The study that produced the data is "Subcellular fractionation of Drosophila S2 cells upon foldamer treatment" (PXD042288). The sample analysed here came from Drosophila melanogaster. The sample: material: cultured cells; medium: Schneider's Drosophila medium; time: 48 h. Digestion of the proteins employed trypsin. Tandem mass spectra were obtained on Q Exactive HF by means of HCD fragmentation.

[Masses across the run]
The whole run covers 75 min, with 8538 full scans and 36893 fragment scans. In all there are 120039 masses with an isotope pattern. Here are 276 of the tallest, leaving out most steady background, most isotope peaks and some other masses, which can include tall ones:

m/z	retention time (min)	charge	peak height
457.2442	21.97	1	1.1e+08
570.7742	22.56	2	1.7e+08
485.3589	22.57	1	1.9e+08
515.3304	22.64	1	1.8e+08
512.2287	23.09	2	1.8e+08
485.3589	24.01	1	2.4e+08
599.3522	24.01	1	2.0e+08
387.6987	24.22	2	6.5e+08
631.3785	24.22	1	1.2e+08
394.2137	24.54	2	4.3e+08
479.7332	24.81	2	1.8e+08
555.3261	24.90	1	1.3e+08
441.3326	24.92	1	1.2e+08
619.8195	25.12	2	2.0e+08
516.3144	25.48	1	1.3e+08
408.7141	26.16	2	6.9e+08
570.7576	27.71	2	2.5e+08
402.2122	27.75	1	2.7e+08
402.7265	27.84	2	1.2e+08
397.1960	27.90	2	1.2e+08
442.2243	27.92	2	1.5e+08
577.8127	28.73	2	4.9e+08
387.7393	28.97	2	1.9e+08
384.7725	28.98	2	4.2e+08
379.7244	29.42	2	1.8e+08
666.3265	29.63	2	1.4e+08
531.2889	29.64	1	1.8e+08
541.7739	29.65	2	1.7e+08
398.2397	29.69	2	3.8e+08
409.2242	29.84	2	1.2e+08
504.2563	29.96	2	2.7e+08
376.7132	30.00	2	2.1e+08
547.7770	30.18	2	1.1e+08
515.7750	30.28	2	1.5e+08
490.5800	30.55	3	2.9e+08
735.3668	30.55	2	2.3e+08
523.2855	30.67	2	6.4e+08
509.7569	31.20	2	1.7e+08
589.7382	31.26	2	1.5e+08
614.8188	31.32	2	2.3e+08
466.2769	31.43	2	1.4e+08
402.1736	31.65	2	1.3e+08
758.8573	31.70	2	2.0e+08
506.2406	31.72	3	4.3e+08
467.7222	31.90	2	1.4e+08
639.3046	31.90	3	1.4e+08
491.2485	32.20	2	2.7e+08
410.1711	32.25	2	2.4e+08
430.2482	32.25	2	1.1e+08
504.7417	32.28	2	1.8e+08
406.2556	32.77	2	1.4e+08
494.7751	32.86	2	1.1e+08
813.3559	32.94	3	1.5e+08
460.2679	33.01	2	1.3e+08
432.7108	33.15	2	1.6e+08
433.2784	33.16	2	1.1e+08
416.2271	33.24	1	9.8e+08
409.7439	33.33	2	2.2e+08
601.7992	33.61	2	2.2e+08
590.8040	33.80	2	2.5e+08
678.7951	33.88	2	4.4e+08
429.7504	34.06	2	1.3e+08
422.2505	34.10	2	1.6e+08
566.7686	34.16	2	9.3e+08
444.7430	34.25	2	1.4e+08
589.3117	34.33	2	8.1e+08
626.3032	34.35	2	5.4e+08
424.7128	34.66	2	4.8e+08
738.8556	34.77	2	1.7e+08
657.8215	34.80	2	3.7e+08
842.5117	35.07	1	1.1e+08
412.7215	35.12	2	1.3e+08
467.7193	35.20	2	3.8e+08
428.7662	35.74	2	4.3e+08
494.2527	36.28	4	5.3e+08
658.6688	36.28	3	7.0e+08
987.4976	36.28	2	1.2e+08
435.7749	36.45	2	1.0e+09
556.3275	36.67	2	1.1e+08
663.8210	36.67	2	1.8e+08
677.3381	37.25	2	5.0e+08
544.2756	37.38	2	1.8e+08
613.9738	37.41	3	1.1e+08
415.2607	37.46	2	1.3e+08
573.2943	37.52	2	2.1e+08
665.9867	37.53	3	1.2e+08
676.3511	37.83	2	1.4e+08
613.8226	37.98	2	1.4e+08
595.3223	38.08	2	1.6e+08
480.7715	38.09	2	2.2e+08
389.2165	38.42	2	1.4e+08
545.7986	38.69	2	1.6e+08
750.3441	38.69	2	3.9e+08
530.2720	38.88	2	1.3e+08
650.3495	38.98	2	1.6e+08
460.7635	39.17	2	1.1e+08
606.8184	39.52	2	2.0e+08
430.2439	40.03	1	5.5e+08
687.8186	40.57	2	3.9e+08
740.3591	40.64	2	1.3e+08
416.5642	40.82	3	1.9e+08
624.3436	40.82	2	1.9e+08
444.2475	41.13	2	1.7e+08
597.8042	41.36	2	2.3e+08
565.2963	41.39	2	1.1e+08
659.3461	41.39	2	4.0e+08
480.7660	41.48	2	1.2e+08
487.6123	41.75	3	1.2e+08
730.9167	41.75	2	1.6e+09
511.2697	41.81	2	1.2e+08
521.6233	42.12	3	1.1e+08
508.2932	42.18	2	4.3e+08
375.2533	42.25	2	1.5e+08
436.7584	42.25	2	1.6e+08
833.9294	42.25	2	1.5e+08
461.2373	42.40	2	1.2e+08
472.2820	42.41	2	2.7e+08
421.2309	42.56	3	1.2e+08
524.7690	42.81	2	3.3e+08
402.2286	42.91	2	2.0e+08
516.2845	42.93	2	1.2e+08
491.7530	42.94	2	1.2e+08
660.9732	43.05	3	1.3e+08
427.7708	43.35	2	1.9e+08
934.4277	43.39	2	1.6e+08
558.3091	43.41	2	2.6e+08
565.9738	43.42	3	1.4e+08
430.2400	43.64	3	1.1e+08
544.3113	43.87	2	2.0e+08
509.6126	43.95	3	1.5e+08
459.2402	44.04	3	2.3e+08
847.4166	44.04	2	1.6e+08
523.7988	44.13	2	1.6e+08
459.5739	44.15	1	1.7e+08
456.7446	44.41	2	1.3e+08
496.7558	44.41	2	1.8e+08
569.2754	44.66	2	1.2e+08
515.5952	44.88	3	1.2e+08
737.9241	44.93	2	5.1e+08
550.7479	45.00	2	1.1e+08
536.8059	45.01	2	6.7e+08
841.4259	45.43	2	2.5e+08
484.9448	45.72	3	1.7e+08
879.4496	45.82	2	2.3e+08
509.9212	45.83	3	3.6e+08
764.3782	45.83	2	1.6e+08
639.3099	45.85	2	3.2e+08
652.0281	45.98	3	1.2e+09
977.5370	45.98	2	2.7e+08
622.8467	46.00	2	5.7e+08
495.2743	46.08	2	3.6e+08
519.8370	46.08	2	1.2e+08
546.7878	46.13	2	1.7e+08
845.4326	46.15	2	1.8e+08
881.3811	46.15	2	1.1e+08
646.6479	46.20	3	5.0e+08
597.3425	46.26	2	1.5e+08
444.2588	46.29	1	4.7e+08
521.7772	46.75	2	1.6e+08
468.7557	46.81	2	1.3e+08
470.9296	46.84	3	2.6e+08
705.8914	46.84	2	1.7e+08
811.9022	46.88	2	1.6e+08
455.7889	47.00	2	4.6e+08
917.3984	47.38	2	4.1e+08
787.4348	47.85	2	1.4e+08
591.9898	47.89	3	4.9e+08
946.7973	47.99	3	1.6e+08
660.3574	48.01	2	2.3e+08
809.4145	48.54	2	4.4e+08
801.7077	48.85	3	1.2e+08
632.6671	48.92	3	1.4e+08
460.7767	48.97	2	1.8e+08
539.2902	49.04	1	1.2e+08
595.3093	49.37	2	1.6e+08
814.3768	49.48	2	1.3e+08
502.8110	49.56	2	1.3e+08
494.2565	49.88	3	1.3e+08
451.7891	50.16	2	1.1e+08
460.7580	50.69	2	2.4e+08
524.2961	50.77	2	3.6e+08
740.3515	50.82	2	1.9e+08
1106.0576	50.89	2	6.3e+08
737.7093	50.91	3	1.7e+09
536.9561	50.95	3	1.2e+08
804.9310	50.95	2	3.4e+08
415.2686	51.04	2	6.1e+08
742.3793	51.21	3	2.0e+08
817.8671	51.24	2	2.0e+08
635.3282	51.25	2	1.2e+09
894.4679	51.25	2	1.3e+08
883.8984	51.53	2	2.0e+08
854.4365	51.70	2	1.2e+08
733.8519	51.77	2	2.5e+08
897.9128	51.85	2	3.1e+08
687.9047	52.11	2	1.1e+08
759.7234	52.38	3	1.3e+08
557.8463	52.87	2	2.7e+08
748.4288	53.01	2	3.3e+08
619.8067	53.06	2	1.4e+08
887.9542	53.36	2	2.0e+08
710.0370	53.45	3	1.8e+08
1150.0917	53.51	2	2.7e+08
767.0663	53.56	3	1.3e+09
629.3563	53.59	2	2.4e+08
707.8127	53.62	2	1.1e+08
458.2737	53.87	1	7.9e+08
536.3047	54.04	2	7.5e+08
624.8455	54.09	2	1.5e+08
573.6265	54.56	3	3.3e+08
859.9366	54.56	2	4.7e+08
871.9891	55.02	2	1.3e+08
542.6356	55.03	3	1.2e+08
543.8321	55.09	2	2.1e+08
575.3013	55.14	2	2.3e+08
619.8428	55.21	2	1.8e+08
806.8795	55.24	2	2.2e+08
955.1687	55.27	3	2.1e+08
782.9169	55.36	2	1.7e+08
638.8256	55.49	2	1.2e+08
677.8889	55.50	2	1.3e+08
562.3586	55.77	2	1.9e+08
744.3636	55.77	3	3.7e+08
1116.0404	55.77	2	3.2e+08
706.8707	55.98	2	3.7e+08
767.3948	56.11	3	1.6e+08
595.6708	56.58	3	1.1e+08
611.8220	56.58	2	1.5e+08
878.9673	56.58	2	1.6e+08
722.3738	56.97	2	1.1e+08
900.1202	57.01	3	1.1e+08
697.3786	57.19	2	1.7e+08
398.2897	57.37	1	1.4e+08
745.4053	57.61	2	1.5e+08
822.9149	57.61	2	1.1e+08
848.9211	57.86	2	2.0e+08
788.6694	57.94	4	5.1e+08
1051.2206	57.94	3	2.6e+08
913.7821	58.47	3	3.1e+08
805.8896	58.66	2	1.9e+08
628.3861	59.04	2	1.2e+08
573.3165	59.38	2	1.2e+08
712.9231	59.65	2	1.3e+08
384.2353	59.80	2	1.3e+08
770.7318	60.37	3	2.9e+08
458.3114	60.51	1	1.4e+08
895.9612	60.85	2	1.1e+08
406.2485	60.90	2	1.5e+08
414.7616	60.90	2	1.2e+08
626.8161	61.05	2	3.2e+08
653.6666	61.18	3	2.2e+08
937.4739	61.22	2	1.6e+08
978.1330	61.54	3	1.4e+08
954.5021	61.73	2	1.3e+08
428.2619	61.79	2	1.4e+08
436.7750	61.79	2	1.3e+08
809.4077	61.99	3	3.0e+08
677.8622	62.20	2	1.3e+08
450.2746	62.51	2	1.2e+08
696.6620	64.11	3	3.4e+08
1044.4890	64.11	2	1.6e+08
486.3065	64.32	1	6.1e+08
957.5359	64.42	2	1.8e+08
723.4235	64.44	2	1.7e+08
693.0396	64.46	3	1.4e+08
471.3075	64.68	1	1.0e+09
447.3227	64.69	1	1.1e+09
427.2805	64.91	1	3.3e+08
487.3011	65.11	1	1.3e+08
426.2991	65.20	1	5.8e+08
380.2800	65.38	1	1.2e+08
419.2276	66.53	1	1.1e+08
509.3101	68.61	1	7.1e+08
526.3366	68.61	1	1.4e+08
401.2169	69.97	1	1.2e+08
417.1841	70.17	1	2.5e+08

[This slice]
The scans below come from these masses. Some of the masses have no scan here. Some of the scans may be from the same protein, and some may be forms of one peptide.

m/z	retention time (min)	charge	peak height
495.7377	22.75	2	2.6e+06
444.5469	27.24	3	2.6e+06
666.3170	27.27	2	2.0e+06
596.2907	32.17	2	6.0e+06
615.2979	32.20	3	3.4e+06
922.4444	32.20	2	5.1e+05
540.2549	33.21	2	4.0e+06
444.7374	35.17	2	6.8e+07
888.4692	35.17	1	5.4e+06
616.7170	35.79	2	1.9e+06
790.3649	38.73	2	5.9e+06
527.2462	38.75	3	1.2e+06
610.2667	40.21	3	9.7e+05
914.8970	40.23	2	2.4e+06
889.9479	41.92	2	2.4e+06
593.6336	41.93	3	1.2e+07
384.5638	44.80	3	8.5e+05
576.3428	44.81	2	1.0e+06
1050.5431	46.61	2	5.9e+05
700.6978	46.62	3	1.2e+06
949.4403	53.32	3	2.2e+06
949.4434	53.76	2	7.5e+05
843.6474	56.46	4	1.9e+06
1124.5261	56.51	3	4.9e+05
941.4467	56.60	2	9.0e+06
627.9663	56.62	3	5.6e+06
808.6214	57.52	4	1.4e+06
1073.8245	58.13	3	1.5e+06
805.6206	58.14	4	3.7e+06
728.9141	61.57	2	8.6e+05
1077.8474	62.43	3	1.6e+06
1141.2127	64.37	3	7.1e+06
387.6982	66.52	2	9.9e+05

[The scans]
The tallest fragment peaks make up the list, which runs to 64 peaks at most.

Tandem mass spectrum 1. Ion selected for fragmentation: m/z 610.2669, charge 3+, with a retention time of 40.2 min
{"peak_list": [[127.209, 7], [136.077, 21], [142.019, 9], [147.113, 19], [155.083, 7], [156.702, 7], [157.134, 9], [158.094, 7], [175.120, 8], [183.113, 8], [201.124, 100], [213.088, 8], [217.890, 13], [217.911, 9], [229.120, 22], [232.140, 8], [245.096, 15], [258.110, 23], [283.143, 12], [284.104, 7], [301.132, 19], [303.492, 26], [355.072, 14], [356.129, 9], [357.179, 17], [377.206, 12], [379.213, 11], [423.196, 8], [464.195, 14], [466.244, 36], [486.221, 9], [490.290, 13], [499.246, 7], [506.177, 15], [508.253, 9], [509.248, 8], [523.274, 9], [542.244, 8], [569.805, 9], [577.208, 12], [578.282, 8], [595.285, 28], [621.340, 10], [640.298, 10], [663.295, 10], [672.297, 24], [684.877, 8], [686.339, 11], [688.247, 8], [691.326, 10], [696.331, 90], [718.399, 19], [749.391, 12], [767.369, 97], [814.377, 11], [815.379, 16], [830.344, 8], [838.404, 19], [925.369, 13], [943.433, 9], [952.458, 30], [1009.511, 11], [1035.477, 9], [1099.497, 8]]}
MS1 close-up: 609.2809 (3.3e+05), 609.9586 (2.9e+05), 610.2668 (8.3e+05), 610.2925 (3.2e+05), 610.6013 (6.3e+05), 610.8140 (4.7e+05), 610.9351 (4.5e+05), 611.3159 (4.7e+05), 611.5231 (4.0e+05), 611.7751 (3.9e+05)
Peak annotations: 175.120 y1; 232.140 y2; 379.213 y3; 466.244 y4; 595.285 y5; 696.331 y6; 767.369 y7; 838.404 y8; 952.458 y9; 1099.497 y10; 672.297 y12++; 229.120 b2; 357.179 b3; 486.221 b4; 158.094 y1-NH3; 640.298 y12-CH4SO++; 663.295 y12-H2O++; 201.124 a2; 245.096 internal PM[Oxidation]; 258.110 internal QE; 506.177 internal PM[Oxidation]M[Oxidation]N
Peptide call: DIQEPM[Oxidation]M[Oxidation]NAATESFGR (99%)
From: Ubiquilin-like protein (Ubqn, Q9VWD9)

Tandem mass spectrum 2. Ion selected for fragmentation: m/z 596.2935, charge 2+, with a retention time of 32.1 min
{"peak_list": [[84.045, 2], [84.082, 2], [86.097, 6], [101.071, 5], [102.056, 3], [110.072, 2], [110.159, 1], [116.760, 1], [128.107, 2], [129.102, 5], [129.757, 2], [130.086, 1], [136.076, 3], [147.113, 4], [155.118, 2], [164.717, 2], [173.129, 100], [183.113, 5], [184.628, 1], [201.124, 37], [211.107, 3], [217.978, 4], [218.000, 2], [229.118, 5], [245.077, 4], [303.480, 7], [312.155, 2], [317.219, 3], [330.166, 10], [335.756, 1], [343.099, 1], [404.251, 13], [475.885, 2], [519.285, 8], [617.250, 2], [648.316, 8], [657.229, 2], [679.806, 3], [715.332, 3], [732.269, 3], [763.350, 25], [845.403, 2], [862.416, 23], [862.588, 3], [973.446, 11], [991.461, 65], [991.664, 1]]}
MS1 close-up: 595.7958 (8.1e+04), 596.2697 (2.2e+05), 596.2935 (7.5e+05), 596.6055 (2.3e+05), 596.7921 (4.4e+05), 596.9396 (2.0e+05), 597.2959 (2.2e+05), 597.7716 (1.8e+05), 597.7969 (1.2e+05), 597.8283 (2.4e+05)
Peak annotations: 147.113 y1; 317.219 y3; 404.251 y4; 519.285 y5; 648.316 y6; 763.350 y7; 862.416 y8; 991.461 y9; 201.124 b2; 330.166 b3; 129.102 y1-H2O; 130.086 y1-NH3; 973.446 y9-H2O; 183.113 b2-H2O; 312.155 b3-H2O; 173.129 a2; 211.107 internal VE-H2O; 229.118 internal VE; 245.077 internal DE; 84.045 immonium E-H2O; 84.082 immonium K-NH3; 86.097 immonium L/I; 102.056 immonium E
Peptide call: TVEVDEDSGIK (99%)
From: Ubiquilin-like protein (Ubqn, Q9VWD9)

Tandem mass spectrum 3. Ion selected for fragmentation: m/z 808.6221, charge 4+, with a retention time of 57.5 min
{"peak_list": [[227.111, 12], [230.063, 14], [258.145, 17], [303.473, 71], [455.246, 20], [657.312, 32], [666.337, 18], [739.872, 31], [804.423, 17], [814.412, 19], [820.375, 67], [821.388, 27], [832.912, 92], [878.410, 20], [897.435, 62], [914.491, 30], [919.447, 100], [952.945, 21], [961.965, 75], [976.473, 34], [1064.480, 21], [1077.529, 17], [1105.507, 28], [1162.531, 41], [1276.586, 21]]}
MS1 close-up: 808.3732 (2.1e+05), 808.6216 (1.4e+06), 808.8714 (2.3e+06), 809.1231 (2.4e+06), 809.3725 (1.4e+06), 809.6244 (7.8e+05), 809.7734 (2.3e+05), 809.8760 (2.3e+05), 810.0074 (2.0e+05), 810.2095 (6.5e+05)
Peak annotations: 666.337 y12++; 739.872 y13++; 832.912 y15++; 897.435 y16++; 961.965 y17++; 455.246 b4; 657.312 b5; 820.375 b6; 919.447 b7; 976.473 b8; 1105.507 b9; 1162.531 b10; 258.145 y2-H2O; 952.945 y17-H2O++
Peptide call: AFVHW[Oxidation]YVGEGM[Oxidation]EEGEFSEAREDLAALEK (40%)
From: Tubulin alpha-3 chain (alphaTub84D, P06605) (or a close relative), if the peptide is right

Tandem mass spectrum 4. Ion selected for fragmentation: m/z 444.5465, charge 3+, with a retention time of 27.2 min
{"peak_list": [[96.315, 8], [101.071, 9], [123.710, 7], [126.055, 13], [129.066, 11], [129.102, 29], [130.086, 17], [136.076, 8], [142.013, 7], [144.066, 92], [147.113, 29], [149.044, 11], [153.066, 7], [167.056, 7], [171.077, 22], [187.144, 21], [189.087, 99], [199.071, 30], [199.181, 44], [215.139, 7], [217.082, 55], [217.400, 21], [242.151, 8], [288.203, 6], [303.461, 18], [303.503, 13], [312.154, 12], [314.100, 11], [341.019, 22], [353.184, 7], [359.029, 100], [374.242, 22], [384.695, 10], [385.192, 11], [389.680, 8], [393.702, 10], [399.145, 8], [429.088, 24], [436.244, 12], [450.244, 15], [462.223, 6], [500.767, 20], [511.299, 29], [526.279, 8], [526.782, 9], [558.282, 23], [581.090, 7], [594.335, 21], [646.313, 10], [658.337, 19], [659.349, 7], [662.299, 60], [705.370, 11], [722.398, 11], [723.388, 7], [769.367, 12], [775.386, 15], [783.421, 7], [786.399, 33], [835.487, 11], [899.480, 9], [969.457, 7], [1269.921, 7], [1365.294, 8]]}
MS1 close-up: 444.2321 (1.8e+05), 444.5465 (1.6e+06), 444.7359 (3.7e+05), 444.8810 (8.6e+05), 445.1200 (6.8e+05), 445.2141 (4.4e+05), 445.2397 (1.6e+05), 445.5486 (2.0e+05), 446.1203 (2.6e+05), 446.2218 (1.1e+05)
Peak annotations: 147.113 y1; 374.242 y3; 511.299 y4; 658.337 y5; 786.399 y6; 393.702 y6++; 899.480 y7; 450.244 y7++; 500.767 y8++; 558.282 y9++; 217.082 b2; 129.102 y1-H2O; 130.086 y1-NH3; 594.335 y5-CH4SO; 722.398 y6-CH4SO; 769.367 y6-NH3; 385.192 y6-NH3++; 835.487 y7-CH4SO; 526.279 y9-CH4SO++; 199.071 b2-H2O; 314.100 b3-H2O; 189.087 a2; 399.145 internal M[Oxidation]HN; 101.071 immonium Q; 526.782 y9-CH4SO++ M+1
Peptide call: DTDTLQM[Oxidation]HNIK (99%)
From: Ubiquilin-like protein (Ubqn, Q9VWD9)

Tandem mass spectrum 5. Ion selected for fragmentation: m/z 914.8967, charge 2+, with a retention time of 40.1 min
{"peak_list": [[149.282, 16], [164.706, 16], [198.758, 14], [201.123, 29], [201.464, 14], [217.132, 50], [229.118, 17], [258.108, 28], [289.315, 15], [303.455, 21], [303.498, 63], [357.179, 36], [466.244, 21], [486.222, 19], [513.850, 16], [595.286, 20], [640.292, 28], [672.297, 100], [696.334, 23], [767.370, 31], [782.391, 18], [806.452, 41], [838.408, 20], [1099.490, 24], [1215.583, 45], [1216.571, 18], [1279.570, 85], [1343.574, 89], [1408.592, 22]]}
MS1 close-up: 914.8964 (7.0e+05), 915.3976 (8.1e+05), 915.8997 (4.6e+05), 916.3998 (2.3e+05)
Same neutral mass as scan 1, in a different charge state and at about the same time. The peaks in common include scan 1's b4, y4, y5, y6, y7, y8, y10 and y12++.
Peak annotations: 466.244 y4; 595.286 y5; 696.334 y6; 767.370 y7; 838.408 y8; 1099.490 y10; 1343.574 y12; 672.297 y12++; 229.118 b2; 357.179 b3; 486.222 b4; 640.292 y12-CH4SO++; 201.123 a2; 258.108 internal QE
Peptide call: DIQEPM[Oxidation]M[Oxidation]NAATESFGR (99%)
From: Ubiquilin-like protein (Ubqn, Q9VWD9)

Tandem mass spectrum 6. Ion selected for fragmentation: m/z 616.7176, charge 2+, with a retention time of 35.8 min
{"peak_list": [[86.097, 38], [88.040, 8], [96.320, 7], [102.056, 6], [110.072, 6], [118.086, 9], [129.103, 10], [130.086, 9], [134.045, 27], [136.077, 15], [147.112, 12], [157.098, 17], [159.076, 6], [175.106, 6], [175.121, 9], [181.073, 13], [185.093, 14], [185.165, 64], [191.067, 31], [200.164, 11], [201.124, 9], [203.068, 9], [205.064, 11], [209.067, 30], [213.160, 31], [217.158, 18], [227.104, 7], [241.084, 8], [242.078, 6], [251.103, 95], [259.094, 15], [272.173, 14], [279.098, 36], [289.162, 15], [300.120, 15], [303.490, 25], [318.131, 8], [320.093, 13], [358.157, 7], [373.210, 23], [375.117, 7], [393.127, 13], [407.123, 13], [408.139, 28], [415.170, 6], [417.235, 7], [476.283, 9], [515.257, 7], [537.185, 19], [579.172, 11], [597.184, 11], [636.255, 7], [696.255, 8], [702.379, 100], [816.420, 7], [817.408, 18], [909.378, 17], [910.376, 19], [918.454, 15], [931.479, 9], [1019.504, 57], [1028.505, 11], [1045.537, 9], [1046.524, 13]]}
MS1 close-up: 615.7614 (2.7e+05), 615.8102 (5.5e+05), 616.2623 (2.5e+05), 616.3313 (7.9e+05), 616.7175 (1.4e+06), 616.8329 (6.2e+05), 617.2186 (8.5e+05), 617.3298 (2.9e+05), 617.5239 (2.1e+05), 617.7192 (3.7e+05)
Peak annotations: 134.045 y1; 191.067 y2; 393.127 y4; 597.184 y6; 696.255 y7; 279.098 b2; 408.139 b3; 537.185 b4; 636.255 b5; 375.117 y4-H2O; 579.172 y6-H2O; 88.040 a1; 251.103 a2; 320.093 internal GM[Oxidation]D; 407.123 internal GM[Oxidation]DS; 102.056 immonium E; 136.077 immonium Y
Peptide call: DYEEVGM[Oxidation]DSGD (99%)
From: Tubulin alpha-3 chain (alphaTub84D, P06605) (or a close relative)

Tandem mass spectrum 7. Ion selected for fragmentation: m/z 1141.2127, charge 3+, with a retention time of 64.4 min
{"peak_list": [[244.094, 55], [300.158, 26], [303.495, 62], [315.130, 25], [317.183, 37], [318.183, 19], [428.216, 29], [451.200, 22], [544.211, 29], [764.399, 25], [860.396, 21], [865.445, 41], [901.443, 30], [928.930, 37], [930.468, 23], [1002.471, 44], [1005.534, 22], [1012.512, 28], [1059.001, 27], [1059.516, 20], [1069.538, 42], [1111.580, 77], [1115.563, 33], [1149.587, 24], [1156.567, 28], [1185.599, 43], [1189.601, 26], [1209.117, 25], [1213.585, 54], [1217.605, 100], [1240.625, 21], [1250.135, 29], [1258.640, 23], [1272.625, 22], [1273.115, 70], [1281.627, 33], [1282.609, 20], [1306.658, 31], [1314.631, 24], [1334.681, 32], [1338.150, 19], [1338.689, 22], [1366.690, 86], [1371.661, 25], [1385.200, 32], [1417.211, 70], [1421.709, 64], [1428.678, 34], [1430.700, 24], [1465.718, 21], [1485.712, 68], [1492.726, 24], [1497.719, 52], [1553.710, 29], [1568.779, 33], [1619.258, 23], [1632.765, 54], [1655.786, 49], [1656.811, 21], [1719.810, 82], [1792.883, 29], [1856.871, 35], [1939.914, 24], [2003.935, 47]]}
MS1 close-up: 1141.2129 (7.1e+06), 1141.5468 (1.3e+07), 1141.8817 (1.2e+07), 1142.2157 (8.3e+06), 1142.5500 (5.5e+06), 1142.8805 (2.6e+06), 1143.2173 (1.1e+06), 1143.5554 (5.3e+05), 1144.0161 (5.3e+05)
Peak annotations: 451.200 y3; 764.399 y6; 865.445 y7; 1012.512 y8; 1069.538 y9; 1156.567 y10; 1213.585 y11; 1314.631 y12; 1371.661 y13; 1428.678 y14; 1485.712 y15; 1632.765 y16; 1719.810 y17; 1856.871 y18; 928.930 y18++; 2003.935 y19; 1002.471 y19++; 1059.001 y20++; 1115.563 y21++; 1217.605 y23++; 1281.627 y24++; 1338.150 y25++; 1366.690 y26++; 1417.211 y27++; 1497.719 y28++; 1619.258 y30++; 300.158 b3; 428.216 b4; 860.396 b8; 1005.534 y9-CH4SO; 1149.587 y11-CH4SO; 1421.709 y15-CH4SO; 1568.779 y16-CH4SO; 1185.599 y23-CH4SO++; 1272.625 y24-H2O++; 1273.115 y24-NH3++; 1334.681 y26-CH4SO++; 1385.200 y27-CH4SO++; 1465.718 y28-CH4SO++; 244.094 internal DQ; 315.130 internal ADQ; 318.183 internal GFL
Peptide call: LADQC[+58.0055]TGLQGFLIFHSFGGGTGSGFTSLLM[+15.9949]ER (90%)
From: Tubulin alpha-3 chain (alphaTub84D, P06605) (or a close relative)

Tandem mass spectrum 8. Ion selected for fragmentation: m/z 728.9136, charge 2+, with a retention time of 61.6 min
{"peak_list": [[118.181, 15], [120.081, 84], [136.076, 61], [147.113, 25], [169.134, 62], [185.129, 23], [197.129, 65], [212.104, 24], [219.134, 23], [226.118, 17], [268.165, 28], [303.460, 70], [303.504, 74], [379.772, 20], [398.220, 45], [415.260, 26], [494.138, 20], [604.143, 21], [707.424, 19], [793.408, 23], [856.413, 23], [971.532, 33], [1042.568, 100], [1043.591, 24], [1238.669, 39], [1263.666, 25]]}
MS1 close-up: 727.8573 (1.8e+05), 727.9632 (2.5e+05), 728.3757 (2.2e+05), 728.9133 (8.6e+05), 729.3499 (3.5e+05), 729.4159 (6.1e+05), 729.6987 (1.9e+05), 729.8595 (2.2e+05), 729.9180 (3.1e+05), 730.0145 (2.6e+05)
Peak annotations: 219.134 y2; 415.260 y4; 398.220 b3; 707.424 b6; 971.532 b8; 1042.568 b9; 1238.669 b11; 169.134 internal PV-CO; 197.129 internal PV; 268.165 internal APV; 120.081 immonium F; 136.076 immonium Y
Peptide call: IHFPLVTYAPVIS (80%)
From: Tubulin alpha-3 chain (alphaTub84D, P06605) (or a close relative), if the peptide is right

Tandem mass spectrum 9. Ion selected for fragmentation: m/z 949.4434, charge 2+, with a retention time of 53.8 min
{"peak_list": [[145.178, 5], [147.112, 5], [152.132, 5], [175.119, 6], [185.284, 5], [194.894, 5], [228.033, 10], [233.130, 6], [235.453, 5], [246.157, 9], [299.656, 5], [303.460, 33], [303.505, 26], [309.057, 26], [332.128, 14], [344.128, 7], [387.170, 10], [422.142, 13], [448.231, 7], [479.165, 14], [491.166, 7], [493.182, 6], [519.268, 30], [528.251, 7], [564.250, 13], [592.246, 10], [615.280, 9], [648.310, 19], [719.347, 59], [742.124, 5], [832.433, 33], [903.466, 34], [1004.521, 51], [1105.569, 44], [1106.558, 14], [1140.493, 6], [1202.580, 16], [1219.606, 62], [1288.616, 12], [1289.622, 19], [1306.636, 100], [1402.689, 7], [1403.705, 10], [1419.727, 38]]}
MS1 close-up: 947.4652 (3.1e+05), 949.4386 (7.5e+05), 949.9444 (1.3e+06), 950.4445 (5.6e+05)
Peak annotations: 175.119 y1; 246.157 y2; 448.231 y3; 519.268 y4; 648.310 y5; 719.347 y6; 832.433 y7; 903.466 y8; 1004.521 y9; 1105.569 y10; 1219.606 y11; 1306.636 y12; 1419.727 y13; 332.128 b3; 479.165 b4; 592.246 b5; 1202.580 y11-NH3; 1288.616 y12-H2O; 1289.622 y12-NH3; 1402.689 y13-NH3; 528.251 b5-CH4SO; 615.280 b6-CH4SO; 564.250 a5; 309.057 internal C[+58.0055]M[+15.9949]; 422.142 internal C[+58.0055]M[+15.9949]L; 1403.705 y13-NH3 M+1
Peptide call: AVC[+58.0055]M[+15.9949]LSNTTAIAEAW[+15.9949]AR (40%)
From: Tubulin alpha-3 chain (alphaTub84D, P06605) (or a close relative), if the peptide is right

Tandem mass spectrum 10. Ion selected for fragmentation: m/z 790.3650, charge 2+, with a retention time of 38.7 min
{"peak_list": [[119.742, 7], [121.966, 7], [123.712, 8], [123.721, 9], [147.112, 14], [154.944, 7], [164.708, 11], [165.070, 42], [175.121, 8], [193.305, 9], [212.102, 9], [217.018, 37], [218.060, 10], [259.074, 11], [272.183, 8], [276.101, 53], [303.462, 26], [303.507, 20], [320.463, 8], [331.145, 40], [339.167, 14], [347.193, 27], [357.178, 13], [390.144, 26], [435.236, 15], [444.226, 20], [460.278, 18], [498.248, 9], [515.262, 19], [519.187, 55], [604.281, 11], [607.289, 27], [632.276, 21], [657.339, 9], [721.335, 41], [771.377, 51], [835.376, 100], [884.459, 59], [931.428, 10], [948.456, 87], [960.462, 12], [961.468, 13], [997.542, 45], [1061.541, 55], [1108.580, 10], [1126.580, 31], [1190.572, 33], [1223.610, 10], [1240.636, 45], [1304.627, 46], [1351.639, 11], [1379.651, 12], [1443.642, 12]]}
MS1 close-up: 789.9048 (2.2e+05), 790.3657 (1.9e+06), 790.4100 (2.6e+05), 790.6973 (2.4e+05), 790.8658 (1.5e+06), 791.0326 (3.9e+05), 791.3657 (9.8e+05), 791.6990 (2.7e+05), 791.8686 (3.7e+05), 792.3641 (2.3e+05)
Peak annotations: 175.121 y1; 435.236 y3; 607.289 y5; 721.335 y6; 835.376 y7; 948.456 y8; 1061.541 y9; 1190.572 y10; 1304.627 y11; 276.101 b2; 390.144 b3; 519.187 b4; 632.276 b5; 771.377 y7-CH4SO; 884.459 y8-CH4SO; 931.428 y8-NH3; 997.542 y9-CH4SO; 1126.580 y10-CH4SO; 1240.636 y11-CH4SO; 212.102 b2-CH4SO; 259.074 b2-NH3; 604.281 a5; 339.167 internal NEL-H2O; 357.178 internal NEL
Peptide call: M[Oxidation]QNELLNNGDM[Oxidation]LR (99%)
From: Ubiquilin-like protein (Ubqn, Q9VWD9)

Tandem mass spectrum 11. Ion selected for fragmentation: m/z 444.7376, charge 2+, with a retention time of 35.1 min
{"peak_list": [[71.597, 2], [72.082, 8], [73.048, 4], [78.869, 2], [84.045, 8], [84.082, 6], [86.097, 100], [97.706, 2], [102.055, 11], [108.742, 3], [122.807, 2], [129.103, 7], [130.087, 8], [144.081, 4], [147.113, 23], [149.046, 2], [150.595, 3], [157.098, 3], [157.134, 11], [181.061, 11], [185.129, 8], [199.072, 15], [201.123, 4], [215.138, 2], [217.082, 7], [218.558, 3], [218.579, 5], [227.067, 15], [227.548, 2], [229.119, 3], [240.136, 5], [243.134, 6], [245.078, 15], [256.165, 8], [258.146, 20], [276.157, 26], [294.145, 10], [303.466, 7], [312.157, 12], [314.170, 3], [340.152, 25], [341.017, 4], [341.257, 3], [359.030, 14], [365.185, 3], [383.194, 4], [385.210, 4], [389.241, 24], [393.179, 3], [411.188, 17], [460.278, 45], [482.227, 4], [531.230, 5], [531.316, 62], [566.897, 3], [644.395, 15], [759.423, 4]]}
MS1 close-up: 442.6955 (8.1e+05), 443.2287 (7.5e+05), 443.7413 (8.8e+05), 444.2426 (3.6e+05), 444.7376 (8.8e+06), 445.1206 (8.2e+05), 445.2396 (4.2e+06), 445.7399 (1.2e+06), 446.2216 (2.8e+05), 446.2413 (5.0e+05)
Peak annotations: 147.113 y1; 276.157 y2; 389.241 y3; 460.278 y4; 531.316 y5; 644.395 y6; 759.423 y7; 245.078 b2; 129.103 y1-H2O; 130.087 y1-NH3; 258.146 y2-H2O; 227.067 b2-H2O; 340.152 b3-H2O; 411.188 b4-H2O; 482.227 b5-H2O; 102.055 a1; 217.082 a2; 157.134 internal LA-CO; 185.129 internal LA; 201.123 internal DL-CO; 215.138 internal LE-CO; 229.119 internal DL; 243.134 internal LE; 256.165 internal LAA; 314.170 internal ALE; 385.210 internal AALE; 84.045 immonium E-H2O; 84.082 immonium K-NH3; 86.097 immonium L/I
Peptide call: EDLAALEK (99%)
From: Tubulin alpha-3 chain (alphaTub84D, P06605) (or a close relative)

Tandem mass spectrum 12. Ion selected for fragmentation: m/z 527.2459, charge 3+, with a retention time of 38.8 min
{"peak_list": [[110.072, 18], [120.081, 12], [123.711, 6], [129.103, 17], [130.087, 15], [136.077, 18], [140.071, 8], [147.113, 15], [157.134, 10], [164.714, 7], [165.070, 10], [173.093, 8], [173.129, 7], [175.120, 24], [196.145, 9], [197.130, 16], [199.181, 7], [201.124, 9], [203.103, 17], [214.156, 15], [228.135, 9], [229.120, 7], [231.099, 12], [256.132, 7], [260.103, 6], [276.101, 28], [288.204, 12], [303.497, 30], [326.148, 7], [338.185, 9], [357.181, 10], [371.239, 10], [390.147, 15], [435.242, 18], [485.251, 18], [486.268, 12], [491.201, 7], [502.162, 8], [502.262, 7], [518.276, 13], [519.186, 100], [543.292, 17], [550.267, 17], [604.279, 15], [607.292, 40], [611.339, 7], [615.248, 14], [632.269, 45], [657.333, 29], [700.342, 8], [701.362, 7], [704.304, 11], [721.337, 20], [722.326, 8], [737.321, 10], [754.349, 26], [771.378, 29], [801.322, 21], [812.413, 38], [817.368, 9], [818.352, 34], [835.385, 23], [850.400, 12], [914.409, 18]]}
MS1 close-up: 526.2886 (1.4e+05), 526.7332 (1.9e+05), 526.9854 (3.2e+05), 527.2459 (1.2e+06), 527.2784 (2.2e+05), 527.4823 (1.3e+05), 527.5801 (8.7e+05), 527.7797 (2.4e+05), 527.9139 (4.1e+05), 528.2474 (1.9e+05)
The same neutral mass as scan 10, at another charge and at about the same time. The peaks in common include scan 10's b3, b4, b5, y1, y3, y5, y6 and y7.
Peak annotations: 175.120 y1; 288.204 y2; 435.242 y3; 550.267 y4; 607.292 y5; 721.337 y6; 835.385 y7; 276.101 b2; 390.147 b3; 519.186 b4; 632.269 b5; 371.239 y3-CH4SO; 486.268 y4-CH4SO; 543.292 y5-CH4SO; 657.333 y6-CH4SO; 704.304 y6-NH3; 771.378 y7-CH4SO; 817.368 y7-H2O; 818.352 y7-NH3; 326.148 b3-CH4SO; 502.162 b4-NH3; 615.248 b5-NH3; 604.279 a5; 357.181 internal NEL
Peptide call: M[Oxidation]QNELLNNGDM[Oxidation]LR (99%)
From: Ubiquilin-like protein (Ubqn, Q9VWD9)

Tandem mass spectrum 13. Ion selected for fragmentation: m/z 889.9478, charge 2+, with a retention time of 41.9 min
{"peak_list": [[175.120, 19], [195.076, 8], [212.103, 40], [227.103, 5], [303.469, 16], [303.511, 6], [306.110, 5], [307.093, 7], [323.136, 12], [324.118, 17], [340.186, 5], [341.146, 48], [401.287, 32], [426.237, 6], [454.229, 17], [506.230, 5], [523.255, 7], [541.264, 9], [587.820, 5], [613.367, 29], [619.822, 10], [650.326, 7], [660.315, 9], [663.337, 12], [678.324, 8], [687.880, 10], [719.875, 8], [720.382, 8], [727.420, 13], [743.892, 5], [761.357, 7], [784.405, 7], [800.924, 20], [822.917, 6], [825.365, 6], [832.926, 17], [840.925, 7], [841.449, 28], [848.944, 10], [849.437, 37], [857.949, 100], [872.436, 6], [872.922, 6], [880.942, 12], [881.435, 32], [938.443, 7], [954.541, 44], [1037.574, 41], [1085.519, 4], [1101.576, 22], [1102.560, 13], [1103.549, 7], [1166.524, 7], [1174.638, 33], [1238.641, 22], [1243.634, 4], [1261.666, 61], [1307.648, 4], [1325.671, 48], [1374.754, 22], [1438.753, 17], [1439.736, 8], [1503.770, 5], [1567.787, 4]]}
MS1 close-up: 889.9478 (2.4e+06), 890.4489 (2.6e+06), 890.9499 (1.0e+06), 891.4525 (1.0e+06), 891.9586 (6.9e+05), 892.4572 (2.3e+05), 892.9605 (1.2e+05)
Peak annotations: 175.120 y1; 401.287 y3; 613.367 y5; 727.420 y6; 841.449 y7; 954.541 y8; 1101.576 y9; 1238.641 y10; 619.822 y10++; 1325.671 y11; 663.337 y11++; 1438.753 y12; 719.875 y12++; 1567.787 y13; 784.405 y13++; 832.926 y14++; 212.103 b2; 341.146 b3; 454.229 b4; 541.264 b5; 678.324 b6; 825.365 b7; 938.443 b8; 1166.524 b10; 1037.574 y9-CH4SO; 1174.638 y10-CH4SO; 587.820 y10-CH4SO++; 1261.666 y11-CH4SO; 1307.648 y11-H2O; 1374.754 y12-CH4SO; 687.880 y12-CH4SO++; 800.924 y14-CH4SO++; 195.076 b2-NH3; 323.136 b3-H2O; 324.118 b3-NH3; 523.255 b5-H2O; 660.315 b6-H2O; 761.357 b7-CH4SO; 426.237 a4; 650.326 a6; 857.949 precursor-CH4SO++; 880.942 precursor-H2O++; 881.435 precursor-NH3++; 227.103 internal PE; 340.186 internal PEI; 720.382 y12++ M+1
Peptide call: NPEISHM[Oxidation]LNNPDLLR (99%)
From: Ubiquilin-like protein (Ubqn, Q9VWD9)

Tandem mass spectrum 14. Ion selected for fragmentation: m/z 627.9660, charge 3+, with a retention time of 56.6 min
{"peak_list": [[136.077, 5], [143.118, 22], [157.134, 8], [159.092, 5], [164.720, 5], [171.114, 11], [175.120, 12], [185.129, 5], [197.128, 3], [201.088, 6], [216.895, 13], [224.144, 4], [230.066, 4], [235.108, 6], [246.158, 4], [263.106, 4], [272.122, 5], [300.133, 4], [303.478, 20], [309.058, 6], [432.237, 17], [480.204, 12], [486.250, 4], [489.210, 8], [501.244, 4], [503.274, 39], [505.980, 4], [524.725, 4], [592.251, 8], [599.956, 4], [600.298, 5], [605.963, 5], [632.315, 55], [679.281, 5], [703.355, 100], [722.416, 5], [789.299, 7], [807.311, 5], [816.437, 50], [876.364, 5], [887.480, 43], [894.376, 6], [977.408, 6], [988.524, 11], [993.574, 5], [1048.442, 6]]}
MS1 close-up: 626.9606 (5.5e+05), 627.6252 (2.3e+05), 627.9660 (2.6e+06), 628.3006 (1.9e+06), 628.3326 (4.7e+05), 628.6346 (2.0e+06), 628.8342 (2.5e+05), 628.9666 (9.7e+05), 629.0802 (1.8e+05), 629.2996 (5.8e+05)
Peak annotations: 175.120 y1; 246.158 y2; 432.237 y3; 503.274 y4; 632.315 y5; 703.355 y6; 816.437 y7; 887.480 y8; 988.524 y9; 171.114 b2; 592.251 b5; 679.281 b6; 894.376 b8; 486.250 y4-NH3; 876.364 b8-H2O; 977.408 b9-H2O; 1048.442 b10-H2O; 143.118 a2; 157.134 internal AI-CO; 185.129 internal AI; 201.088 internal AE; 309.058 internal C[+58.0055]M[+15.9949]; 159.092 immonium W
Peptide call: AVC[+58.0055]M[+15.9949]LSNTTAIAEAWAR (90%)
From: Tubulin alpha-3 chain (alphaTub84D, P06605) (or a close relative)

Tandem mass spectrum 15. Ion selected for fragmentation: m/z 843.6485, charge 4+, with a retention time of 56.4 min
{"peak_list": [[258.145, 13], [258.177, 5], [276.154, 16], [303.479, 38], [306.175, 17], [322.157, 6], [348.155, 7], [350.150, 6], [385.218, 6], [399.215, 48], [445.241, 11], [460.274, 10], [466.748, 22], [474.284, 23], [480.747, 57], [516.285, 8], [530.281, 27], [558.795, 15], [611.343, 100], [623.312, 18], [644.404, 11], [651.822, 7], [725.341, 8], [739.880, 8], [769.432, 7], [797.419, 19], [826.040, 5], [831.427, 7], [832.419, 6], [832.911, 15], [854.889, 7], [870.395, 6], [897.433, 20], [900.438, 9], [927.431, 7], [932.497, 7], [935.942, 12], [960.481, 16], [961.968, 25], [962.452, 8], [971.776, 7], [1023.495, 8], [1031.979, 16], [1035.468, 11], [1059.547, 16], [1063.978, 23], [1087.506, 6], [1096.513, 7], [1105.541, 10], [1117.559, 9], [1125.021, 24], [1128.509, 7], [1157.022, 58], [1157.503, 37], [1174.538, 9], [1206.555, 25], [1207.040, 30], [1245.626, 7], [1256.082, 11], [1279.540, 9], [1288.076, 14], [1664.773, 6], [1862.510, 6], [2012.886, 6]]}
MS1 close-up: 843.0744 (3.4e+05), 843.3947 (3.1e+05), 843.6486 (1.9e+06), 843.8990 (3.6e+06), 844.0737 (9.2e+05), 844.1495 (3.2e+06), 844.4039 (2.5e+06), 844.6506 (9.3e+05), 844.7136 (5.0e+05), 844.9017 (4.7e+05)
Compared with scan 11, this peptide measures about 2483.10 Da heavier. Recurring here: that scan's y2, y4 and y6.
Peak annotations: 276.154 y2; 460.274 y4; 644.404 y6; 739.880 y13++; 832.911 y15++; 897.433 y16++; 961.968 y17++; 1035.468 y18++; 1063.978 y19++; 1128.509 y20++; 1157.022 y21++; 1206.555 y22++; 1288.076 y23++; 474.284 b4; 611.343 b5; 306.175 b5++; 797.419 b6; 399.215 b6++; 960.481 b7; 480.747 b7++; 1059.547 b8; 530.281 b8++; 558.795 b9++; 1245.626 b10; 623.312 b10++; 651.822 b11++; 725.341 b12++; 258.145 y2-H2O; 1031.979 y19-CH4SO++; 1096.513 y20-CH4SO++; 1125.021 y21-CH4SO++; 1256.082 y23-CH4SO++; 1279.540 y23-NH3++; 769.432 a6; 932.497 a7; 322.157 internal WY-CO; 350.150 internal WY
Peptide call: RAFVHWYVGEGM[Oxidation]EEGEFSEAREDLAALEK (99%)
From: Tubulin alpha-3 chain (alphaTub84D, P06605) (or a close relative)

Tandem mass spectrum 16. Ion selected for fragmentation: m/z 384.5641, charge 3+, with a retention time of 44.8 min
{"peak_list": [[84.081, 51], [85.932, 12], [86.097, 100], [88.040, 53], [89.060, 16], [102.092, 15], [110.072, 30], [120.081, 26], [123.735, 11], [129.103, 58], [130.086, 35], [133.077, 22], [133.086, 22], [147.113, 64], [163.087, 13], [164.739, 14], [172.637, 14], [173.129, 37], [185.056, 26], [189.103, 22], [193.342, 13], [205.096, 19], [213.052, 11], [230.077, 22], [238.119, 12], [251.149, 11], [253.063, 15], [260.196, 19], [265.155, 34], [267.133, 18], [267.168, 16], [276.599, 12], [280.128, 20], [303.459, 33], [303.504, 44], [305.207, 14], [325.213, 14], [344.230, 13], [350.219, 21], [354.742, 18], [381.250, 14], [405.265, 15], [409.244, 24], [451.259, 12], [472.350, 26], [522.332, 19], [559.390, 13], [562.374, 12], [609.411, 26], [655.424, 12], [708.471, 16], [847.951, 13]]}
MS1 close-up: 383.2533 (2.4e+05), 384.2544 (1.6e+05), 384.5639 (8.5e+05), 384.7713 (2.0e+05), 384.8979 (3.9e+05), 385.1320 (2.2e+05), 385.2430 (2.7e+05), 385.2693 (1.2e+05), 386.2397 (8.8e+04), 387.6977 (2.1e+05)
Peak annotations: 147.113 y1; 260.196 y2; 472.350 y4; 609.411 y5; 305.207 y5++; 708.471 y6; 354.742 y6++; 405.265 y7++; 230.077 b2; 129.103 y1-H2O; 130.086 y1-NH3; 213.052 b2-NH3; 88.040 a1; 350.219 internal VHL; 84.081 immonium K-NH3; 86.097 immonium L/I; 110.072 immonium H
Peptide call: DNLTVHLVIK (99%)
From: Ubiquilin-like protein (Ubqn, Q9VWD9)

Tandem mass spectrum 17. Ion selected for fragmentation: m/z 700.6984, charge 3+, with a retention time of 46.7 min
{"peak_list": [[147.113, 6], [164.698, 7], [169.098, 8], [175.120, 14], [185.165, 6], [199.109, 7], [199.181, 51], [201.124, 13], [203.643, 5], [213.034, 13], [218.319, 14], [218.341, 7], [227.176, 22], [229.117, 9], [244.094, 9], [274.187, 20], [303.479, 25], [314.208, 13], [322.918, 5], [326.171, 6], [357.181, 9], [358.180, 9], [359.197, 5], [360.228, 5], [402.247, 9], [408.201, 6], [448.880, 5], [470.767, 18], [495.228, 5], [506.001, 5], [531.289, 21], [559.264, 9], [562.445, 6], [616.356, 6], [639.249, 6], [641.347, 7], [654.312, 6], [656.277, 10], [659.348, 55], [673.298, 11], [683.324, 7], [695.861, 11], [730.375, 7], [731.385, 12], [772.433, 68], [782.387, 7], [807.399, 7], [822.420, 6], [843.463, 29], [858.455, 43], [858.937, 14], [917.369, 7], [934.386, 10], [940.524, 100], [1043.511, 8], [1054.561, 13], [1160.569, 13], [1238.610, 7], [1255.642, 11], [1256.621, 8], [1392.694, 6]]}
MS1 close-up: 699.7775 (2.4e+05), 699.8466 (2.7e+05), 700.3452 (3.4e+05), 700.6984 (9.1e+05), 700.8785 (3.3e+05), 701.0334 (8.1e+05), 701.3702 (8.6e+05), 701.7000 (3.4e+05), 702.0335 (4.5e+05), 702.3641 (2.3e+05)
Peak annotations: 175.120 y1; 274.187 y2; 402.247 y3; 531.289 y4; 659.348 y5; 772.433 y6; 843.463 y7; 940.524 y8; 470.767 y8++; 1054.561 y9; 1255.642 y11; 227.176 b2; 314.208 b3; 1160.569 b11; 1238.610 y11-NH3; 199.181 a2; 169.098 internal PA; 201.124 internal LS; 358.180 internal PLM[Oxidation]; 673.298 internal PLM[Oxidation]SNN
Peptide call: LLSSSPLM[Oxidation]SNNPALQEQVR (99%)
From: Ubiquilin-like protein (Ubqn, Q9VWD9)

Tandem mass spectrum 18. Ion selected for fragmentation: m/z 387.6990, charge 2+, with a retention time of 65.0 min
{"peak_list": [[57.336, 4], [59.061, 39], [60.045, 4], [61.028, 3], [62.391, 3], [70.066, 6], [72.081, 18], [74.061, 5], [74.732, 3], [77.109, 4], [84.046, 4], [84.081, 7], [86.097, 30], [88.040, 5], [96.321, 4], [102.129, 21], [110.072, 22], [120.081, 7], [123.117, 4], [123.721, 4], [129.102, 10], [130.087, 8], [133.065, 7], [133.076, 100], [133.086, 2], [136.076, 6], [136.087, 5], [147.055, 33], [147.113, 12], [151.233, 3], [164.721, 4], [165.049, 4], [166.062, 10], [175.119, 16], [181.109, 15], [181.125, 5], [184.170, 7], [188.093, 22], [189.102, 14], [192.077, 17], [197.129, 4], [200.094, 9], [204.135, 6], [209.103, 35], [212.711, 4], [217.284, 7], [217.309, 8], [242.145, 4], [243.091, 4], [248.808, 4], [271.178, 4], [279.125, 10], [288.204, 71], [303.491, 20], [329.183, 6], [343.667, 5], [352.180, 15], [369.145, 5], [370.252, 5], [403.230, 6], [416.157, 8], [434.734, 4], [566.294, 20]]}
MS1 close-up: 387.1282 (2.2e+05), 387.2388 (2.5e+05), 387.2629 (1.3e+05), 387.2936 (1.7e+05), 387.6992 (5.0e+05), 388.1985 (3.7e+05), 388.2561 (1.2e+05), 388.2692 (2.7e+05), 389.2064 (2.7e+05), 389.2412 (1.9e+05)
Peak annotations: no assignments
Peptide call: no peptide assigned

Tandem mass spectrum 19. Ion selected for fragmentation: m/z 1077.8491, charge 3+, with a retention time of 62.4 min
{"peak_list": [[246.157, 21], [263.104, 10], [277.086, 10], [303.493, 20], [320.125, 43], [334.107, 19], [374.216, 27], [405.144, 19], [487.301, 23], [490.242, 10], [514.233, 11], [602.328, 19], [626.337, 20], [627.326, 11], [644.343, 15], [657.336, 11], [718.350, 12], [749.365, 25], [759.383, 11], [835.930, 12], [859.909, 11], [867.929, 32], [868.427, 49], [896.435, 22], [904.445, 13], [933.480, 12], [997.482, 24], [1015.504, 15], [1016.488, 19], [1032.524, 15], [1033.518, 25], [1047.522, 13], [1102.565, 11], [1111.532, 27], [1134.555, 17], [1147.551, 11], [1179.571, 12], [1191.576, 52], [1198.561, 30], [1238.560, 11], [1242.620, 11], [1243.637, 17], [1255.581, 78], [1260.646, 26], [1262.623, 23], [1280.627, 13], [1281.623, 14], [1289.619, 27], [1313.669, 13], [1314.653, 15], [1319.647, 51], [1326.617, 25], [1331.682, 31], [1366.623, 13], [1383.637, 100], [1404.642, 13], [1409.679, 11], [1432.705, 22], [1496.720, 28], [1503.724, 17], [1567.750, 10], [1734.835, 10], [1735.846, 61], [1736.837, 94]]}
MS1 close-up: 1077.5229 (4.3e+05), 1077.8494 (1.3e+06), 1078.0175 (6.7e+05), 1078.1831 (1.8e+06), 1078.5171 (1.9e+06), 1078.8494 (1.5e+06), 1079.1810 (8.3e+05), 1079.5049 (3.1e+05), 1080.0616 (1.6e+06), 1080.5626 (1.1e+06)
Peak annotations: 246.157 y2; 374.216 y3; 487.301 y4; 602.328 y5; 749.365 y6; 896.435 y7; 997.482 y8; 1111.532 y9; 1198.561 y10; 1255.581 y11; 1326.617 y12; 1383.637 y13; 1496.720 y14; 1567.750 y15; 644.343 b6; 1033.518 b9; 1147.551 b11; 1260.646 b12; 1331.682 b13; 933.480 y8-CH4SO; 490.242 y8-H2O++; 1047.522 y9-CH4SO; 1134.555 y10-CH4SO; 1191.576 y11-CH4SO; 1238.560 y11-NH3; 1262.623 y12-CH4SO; 1319.647 y13-CH4SO; 1366.623 y13-NH3; 514.233 b5-NH3; 626.337 b6-H2O; 868.427 b8-H2O; 1015.504 b9-H2O; 1016.488 b9-NH3; 1242.620 b12-H2O; 1313.669 b13-H2O; 1314.653 b13-NH3; 277.086 internal M[Oxidation]E; 334.107 internal GM[Oxidation]E; 405.144 internal AGM[Oxidation]E; 657.336 internal PFGLNQ
Peptide call: QTPFGLNQFGGLAGM[Oxidation]EALGAGSNTFM[Oxidation]DLQAR (99%)
From: Ubiquilin-like protein (Ubqn, Q9VWD9)

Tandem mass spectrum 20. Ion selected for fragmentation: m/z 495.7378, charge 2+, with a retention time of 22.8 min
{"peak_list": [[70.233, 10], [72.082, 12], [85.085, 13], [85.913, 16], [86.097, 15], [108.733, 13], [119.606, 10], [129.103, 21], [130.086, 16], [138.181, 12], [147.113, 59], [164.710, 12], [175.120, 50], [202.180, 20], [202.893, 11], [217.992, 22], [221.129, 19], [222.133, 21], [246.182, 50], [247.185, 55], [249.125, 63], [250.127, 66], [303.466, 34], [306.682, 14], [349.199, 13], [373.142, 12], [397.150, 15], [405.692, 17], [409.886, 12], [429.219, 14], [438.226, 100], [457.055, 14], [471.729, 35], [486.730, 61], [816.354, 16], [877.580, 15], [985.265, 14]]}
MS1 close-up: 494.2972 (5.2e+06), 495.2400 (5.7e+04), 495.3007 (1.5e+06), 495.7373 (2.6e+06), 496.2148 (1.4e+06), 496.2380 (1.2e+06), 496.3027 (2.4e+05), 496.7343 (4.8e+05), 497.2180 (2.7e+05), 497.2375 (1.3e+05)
Peak annotations: no assignments
Peptide call: unidentified

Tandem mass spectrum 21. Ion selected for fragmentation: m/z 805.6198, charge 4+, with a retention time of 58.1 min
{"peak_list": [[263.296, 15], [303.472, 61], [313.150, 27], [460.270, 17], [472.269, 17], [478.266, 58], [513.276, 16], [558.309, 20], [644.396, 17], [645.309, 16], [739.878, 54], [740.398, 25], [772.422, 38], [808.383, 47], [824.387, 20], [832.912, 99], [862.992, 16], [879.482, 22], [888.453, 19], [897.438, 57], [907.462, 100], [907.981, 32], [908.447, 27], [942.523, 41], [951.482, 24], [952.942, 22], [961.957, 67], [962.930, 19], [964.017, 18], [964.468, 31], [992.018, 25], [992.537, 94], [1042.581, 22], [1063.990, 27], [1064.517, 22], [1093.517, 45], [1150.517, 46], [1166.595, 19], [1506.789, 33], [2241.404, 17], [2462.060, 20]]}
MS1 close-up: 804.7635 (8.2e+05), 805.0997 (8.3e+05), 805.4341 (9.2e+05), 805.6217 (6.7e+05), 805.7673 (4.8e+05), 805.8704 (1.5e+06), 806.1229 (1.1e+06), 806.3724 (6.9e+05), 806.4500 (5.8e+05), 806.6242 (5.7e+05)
Against scan 15, this peptide measures about 152.11 Da lighter. Recurring here: scan 15's y4, y6, y13++, y15++, y16++, y17++ and y19++. Moved by the same mass: that scan's b6 to 645.309 (b5 here), b7 to 808.383 (b6 here), b10 to 1093.517 (b9 here).
Peak annotations: 460.270 y4; 644.396 y6; 888.453 y8; 558.309 y10++; 739.878 y13++; 832.912 y15++; 897.438 y16++; 961.957 y17++; 1063.990 y19++; 645.309 b5; 808.383 b6; 907.462 b7; 964.468 b8; 1093.517 b9; 1150.517 b10; 824.387 y15-NH3++; 952.942 y17-H2O++
Peptide call: AFVHW[Trp->Kynurenin]YVGEGM[Oxidation]EEGEFSEAREDLAALEK (85%)
From: Tubulin alpha-3 chain (alphaTub84D, P06605) (or a close relative)

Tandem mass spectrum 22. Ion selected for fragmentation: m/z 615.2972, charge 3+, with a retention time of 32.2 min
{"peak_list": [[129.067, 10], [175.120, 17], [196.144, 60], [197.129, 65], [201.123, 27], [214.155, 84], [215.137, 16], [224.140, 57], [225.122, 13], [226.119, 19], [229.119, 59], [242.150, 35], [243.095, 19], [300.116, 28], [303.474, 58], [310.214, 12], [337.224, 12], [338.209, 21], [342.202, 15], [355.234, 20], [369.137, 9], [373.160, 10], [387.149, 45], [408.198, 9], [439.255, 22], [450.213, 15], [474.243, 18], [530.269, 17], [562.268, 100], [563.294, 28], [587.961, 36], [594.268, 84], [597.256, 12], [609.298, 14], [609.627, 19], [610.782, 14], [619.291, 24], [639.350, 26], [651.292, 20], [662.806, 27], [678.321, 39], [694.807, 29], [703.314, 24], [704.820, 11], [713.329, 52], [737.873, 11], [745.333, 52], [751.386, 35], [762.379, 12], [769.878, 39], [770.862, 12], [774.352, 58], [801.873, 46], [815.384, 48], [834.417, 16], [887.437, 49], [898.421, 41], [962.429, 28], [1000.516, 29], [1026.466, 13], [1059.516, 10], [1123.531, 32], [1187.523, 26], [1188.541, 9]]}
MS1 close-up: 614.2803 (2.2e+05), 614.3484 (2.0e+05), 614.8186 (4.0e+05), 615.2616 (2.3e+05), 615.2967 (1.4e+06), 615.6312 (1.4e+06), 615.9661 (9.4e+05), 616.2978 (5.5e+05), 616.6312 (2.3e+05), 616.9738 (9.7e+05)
Peak annotations: 175.120 y1; 450.213 y3; 563.294 y4; 678.321 y5; 815.384 y6; 408.198 y6++; 962.429 y7; 1187.523 y9; 594.268 y9++; 651.292 y10++; 694.807 y11++; 745.333 y12++; 801.873 y13++; 242.150 b2; 355.234 b3; 751.386 y6-CH4SO; 898.421 y7-CH4SO; 1123.531 y9-CH4SO; 562.268 y9-CH4SO++; 619.291 y10-CH4SO++; 662.806 y11-CH4SO++; 713.329 y12-CH4SO++; 769.878 y13-CH4SO++; 224.140 b2-H2O; 225.122 b2-NH3; 337.224 b3-H2O; 338.209 b3-NH3; 439.255 b4-NH3; 639.350 b6-H2O; 214.155 a2; 609.298 precursor-H2O+++; 609.627 precursor-NH3+++
Peptide call: QLITSNPQM[Oxidation]HDLM[Oxidation]QR (99%)
From: Ubiquilin-like protein (Ubqn, Q9VWD9)
Looks chimeric with: VEIIANDQGNR, charge 2, m/z 614.82; its peaks: 229.119 b2; 342.202 b3; 474.243 y4; 703.314 y6; 774.352 y7; 887.437 y8; 1000.516 y9

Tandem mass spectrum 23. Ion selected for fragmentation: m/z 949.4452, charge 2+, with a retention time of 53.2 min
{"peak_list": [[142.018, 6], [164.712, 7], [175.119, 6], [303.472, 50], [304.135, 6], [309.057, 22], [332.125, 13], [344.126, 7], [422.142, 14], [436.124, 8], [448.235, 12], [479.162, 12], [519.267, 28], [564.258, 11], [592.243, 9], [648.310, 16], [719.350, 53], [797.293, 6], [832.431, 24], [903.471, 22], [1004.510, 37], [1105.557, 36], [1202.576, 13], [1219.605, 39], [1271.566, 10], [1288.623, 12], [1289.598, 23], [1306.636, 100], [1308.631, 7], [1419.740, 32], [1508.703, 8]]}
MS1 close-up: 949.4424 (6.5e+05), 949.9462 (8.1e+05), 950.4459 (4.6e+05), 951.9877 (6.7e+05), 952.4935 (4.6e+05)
Peak annotations: 175.119 y1; 448.235 y3; 519.267 y4; 648.310 y5; 719.350 y6; 832.431 y7; 903.471 y8; 1004.510 y9; 1105.557 y10; 1219.605 y11; 1306.636 y12; 1419.740 y13; 332.125 b3; 479.162 b4; 592.243 b5; 1202.576 y11-NH3; 1288.623 y12-H2O; 1289.598 y12-NH3; 304.135 a3; 309.057 internal C[+58.0055]M[+15.9949]; 422.142 internal C[+58.0055]M[+15.9949]L
Peptide call: AVC[+58.0055]M[+15.9949]LSNTTAIAEAW[+15.9949]AR (40%)
From: Tubulin alpha-3 chain (alphaTub84D, P06605) (or a close relative), if the peptide is right

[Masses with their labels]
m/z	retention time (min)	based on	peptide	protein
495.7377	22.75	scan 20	unknown	-
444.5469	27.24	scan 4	DTDTLQM[Oxidation]HNIK	Ubqn
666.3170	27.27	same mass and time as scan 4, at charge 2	DTDTLQM[Oxidation]HNIK	Ubqn
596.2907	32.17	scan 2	TVEVDEDSGIK	Ubqn
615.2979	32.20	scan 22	QLITSNPQM[Oxidation]HDLM[Oxidation]QR	Ubqn
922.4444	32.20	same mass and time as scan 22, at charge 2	QLITSNPQM[Oxidation]HDLM[Oxidation]QR	Ubqn
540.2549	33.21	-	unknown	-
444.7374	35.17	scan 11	EDLAALEK	alphaTub84D (or a close relative)
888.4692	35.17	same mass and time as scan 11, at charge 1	EDLAALEK	alphaTub84D (or a close relative)
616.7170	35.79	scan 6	DYEEVGM[Oxidation]DSGD	alphaTub84D (or a close relative)
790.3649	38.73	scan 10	M[Oxidation]QNELLNNGDM[Oxidation]LR	Ubqn
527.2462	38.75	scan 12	M[Oxidation]QNELLNNGDM[Oxidation]LR	Ubqn
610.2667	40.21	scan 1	DIQEPM[Oxidation]M[Oxidation]NAATESFGR	Ubqn
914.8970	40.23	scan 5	DIQEPM[Oxidation]M[Oxidation]NAATESFGR	Ubqn
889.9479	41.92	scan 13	NPEISHM[Oxidation]LNNPDLLR	Ubqn
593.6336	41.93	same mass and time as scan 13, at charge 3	NPEISHM[Oxidation]LNNPDLLR	Ubqn
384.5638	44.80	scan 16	DNLTVHLVIK	Ubqn
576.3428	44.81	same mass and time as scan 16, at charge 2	DNLTVHLVIK	Ubqn
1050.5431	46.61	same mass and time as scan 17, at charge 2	LLSSSPLM[Oxidation]SNNPALQEQVR	Ubqn
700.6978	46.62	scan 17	LLSSSPLM[Oxidation]SNNPALQEQVR	Ubqn
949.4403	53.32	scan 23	AVC[+58.0055]M[+15.9949]LSNTTAIAEAW[+15.9949]AR (only a guess)	alphaTub84D (or a close relative), if the peptide is right
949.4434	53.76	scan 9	AVC[+58.0055]M[+15.9949]LSNTTAIAEAW[+15.9949]AR (only a guess)	alphaTub84D (or a close relative), if the peptide is right
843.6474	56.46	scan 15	RAFVHWYVGEGM[Oxidation]EEGEFSEAREDLAALEK	alphaTub84D (or a close relative)
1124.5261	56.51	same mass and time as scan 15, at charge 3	RAFVHWYVGEGM[Oxidation]EEGEFSEAREDLAALEK	alphaTub84D (or a close relative)
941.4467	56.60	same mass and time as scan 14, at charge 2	AVC[+58.0055]M[+15.9949]LSNTTAIAEAWAR	alphaTub84D (or a close relative)
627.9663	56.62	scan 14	AVC[+58.0055]M[+15.9949]LSNTTAIAEAWAR	alphaTub84D (or a close relative)
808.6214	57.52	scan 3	AFVHW[Oxidation]YVGEGM[Oxidation]EEGEFSEAREDLAALEK (only a guess)	alphaTub84D (or a close relative), if the peptide is right
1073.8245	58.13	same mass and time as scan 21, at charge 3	AFVHW[Trp->Kynurenin]YVGEGM[Oxidation]EEGEFSEAREDLAALEK	alphaTub84D (or a close relative)
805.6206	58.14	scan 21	AFVHW[Trp->Kynurenin]YVGEGM[Oxidation]EEGEFSEAREDLAALEK	alphaTub84D (or a close relative)
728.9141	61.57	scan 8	IHFPLVTYAPVIS (uncertain)	alphaTub84D (or a close relative), if the peptide is right
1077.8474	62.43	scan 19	QTPFGLNQFGGLAGM[Oxidation]EALGAGSNTFM[Oxidation]DLQAR	Ubqn
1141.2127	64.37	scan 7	LADQC[+58.0055]TGLQGFLIFHSFGGGTGSGFTSLLM[+15.9949]ER	alphaTub84D (or a close relative)
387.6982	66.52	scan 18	unknown	-

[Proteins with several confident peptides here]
- Scans 1, 2, 4, 5, 10, 12, 13, 16, 17, 19 and 22: 9 peptides of Ubiquilin-like protein (Ubqn, Q9VWD9). These scans cover residues 21-31, 59-79, 97-140, 160-189, 231-246 and 352-370 of its 547 residues.
- Scans 6, 7, 11, 14, 15 and 21: 6 peptides of Tubulin alpha-3 chain (alphaTub84D, P06605). These scans cover residues 125-156, 374-390 and 402-441 of its 450 residues. Each could also come from a close relative. Scans 3, 8, 9 and 23 may belong here too.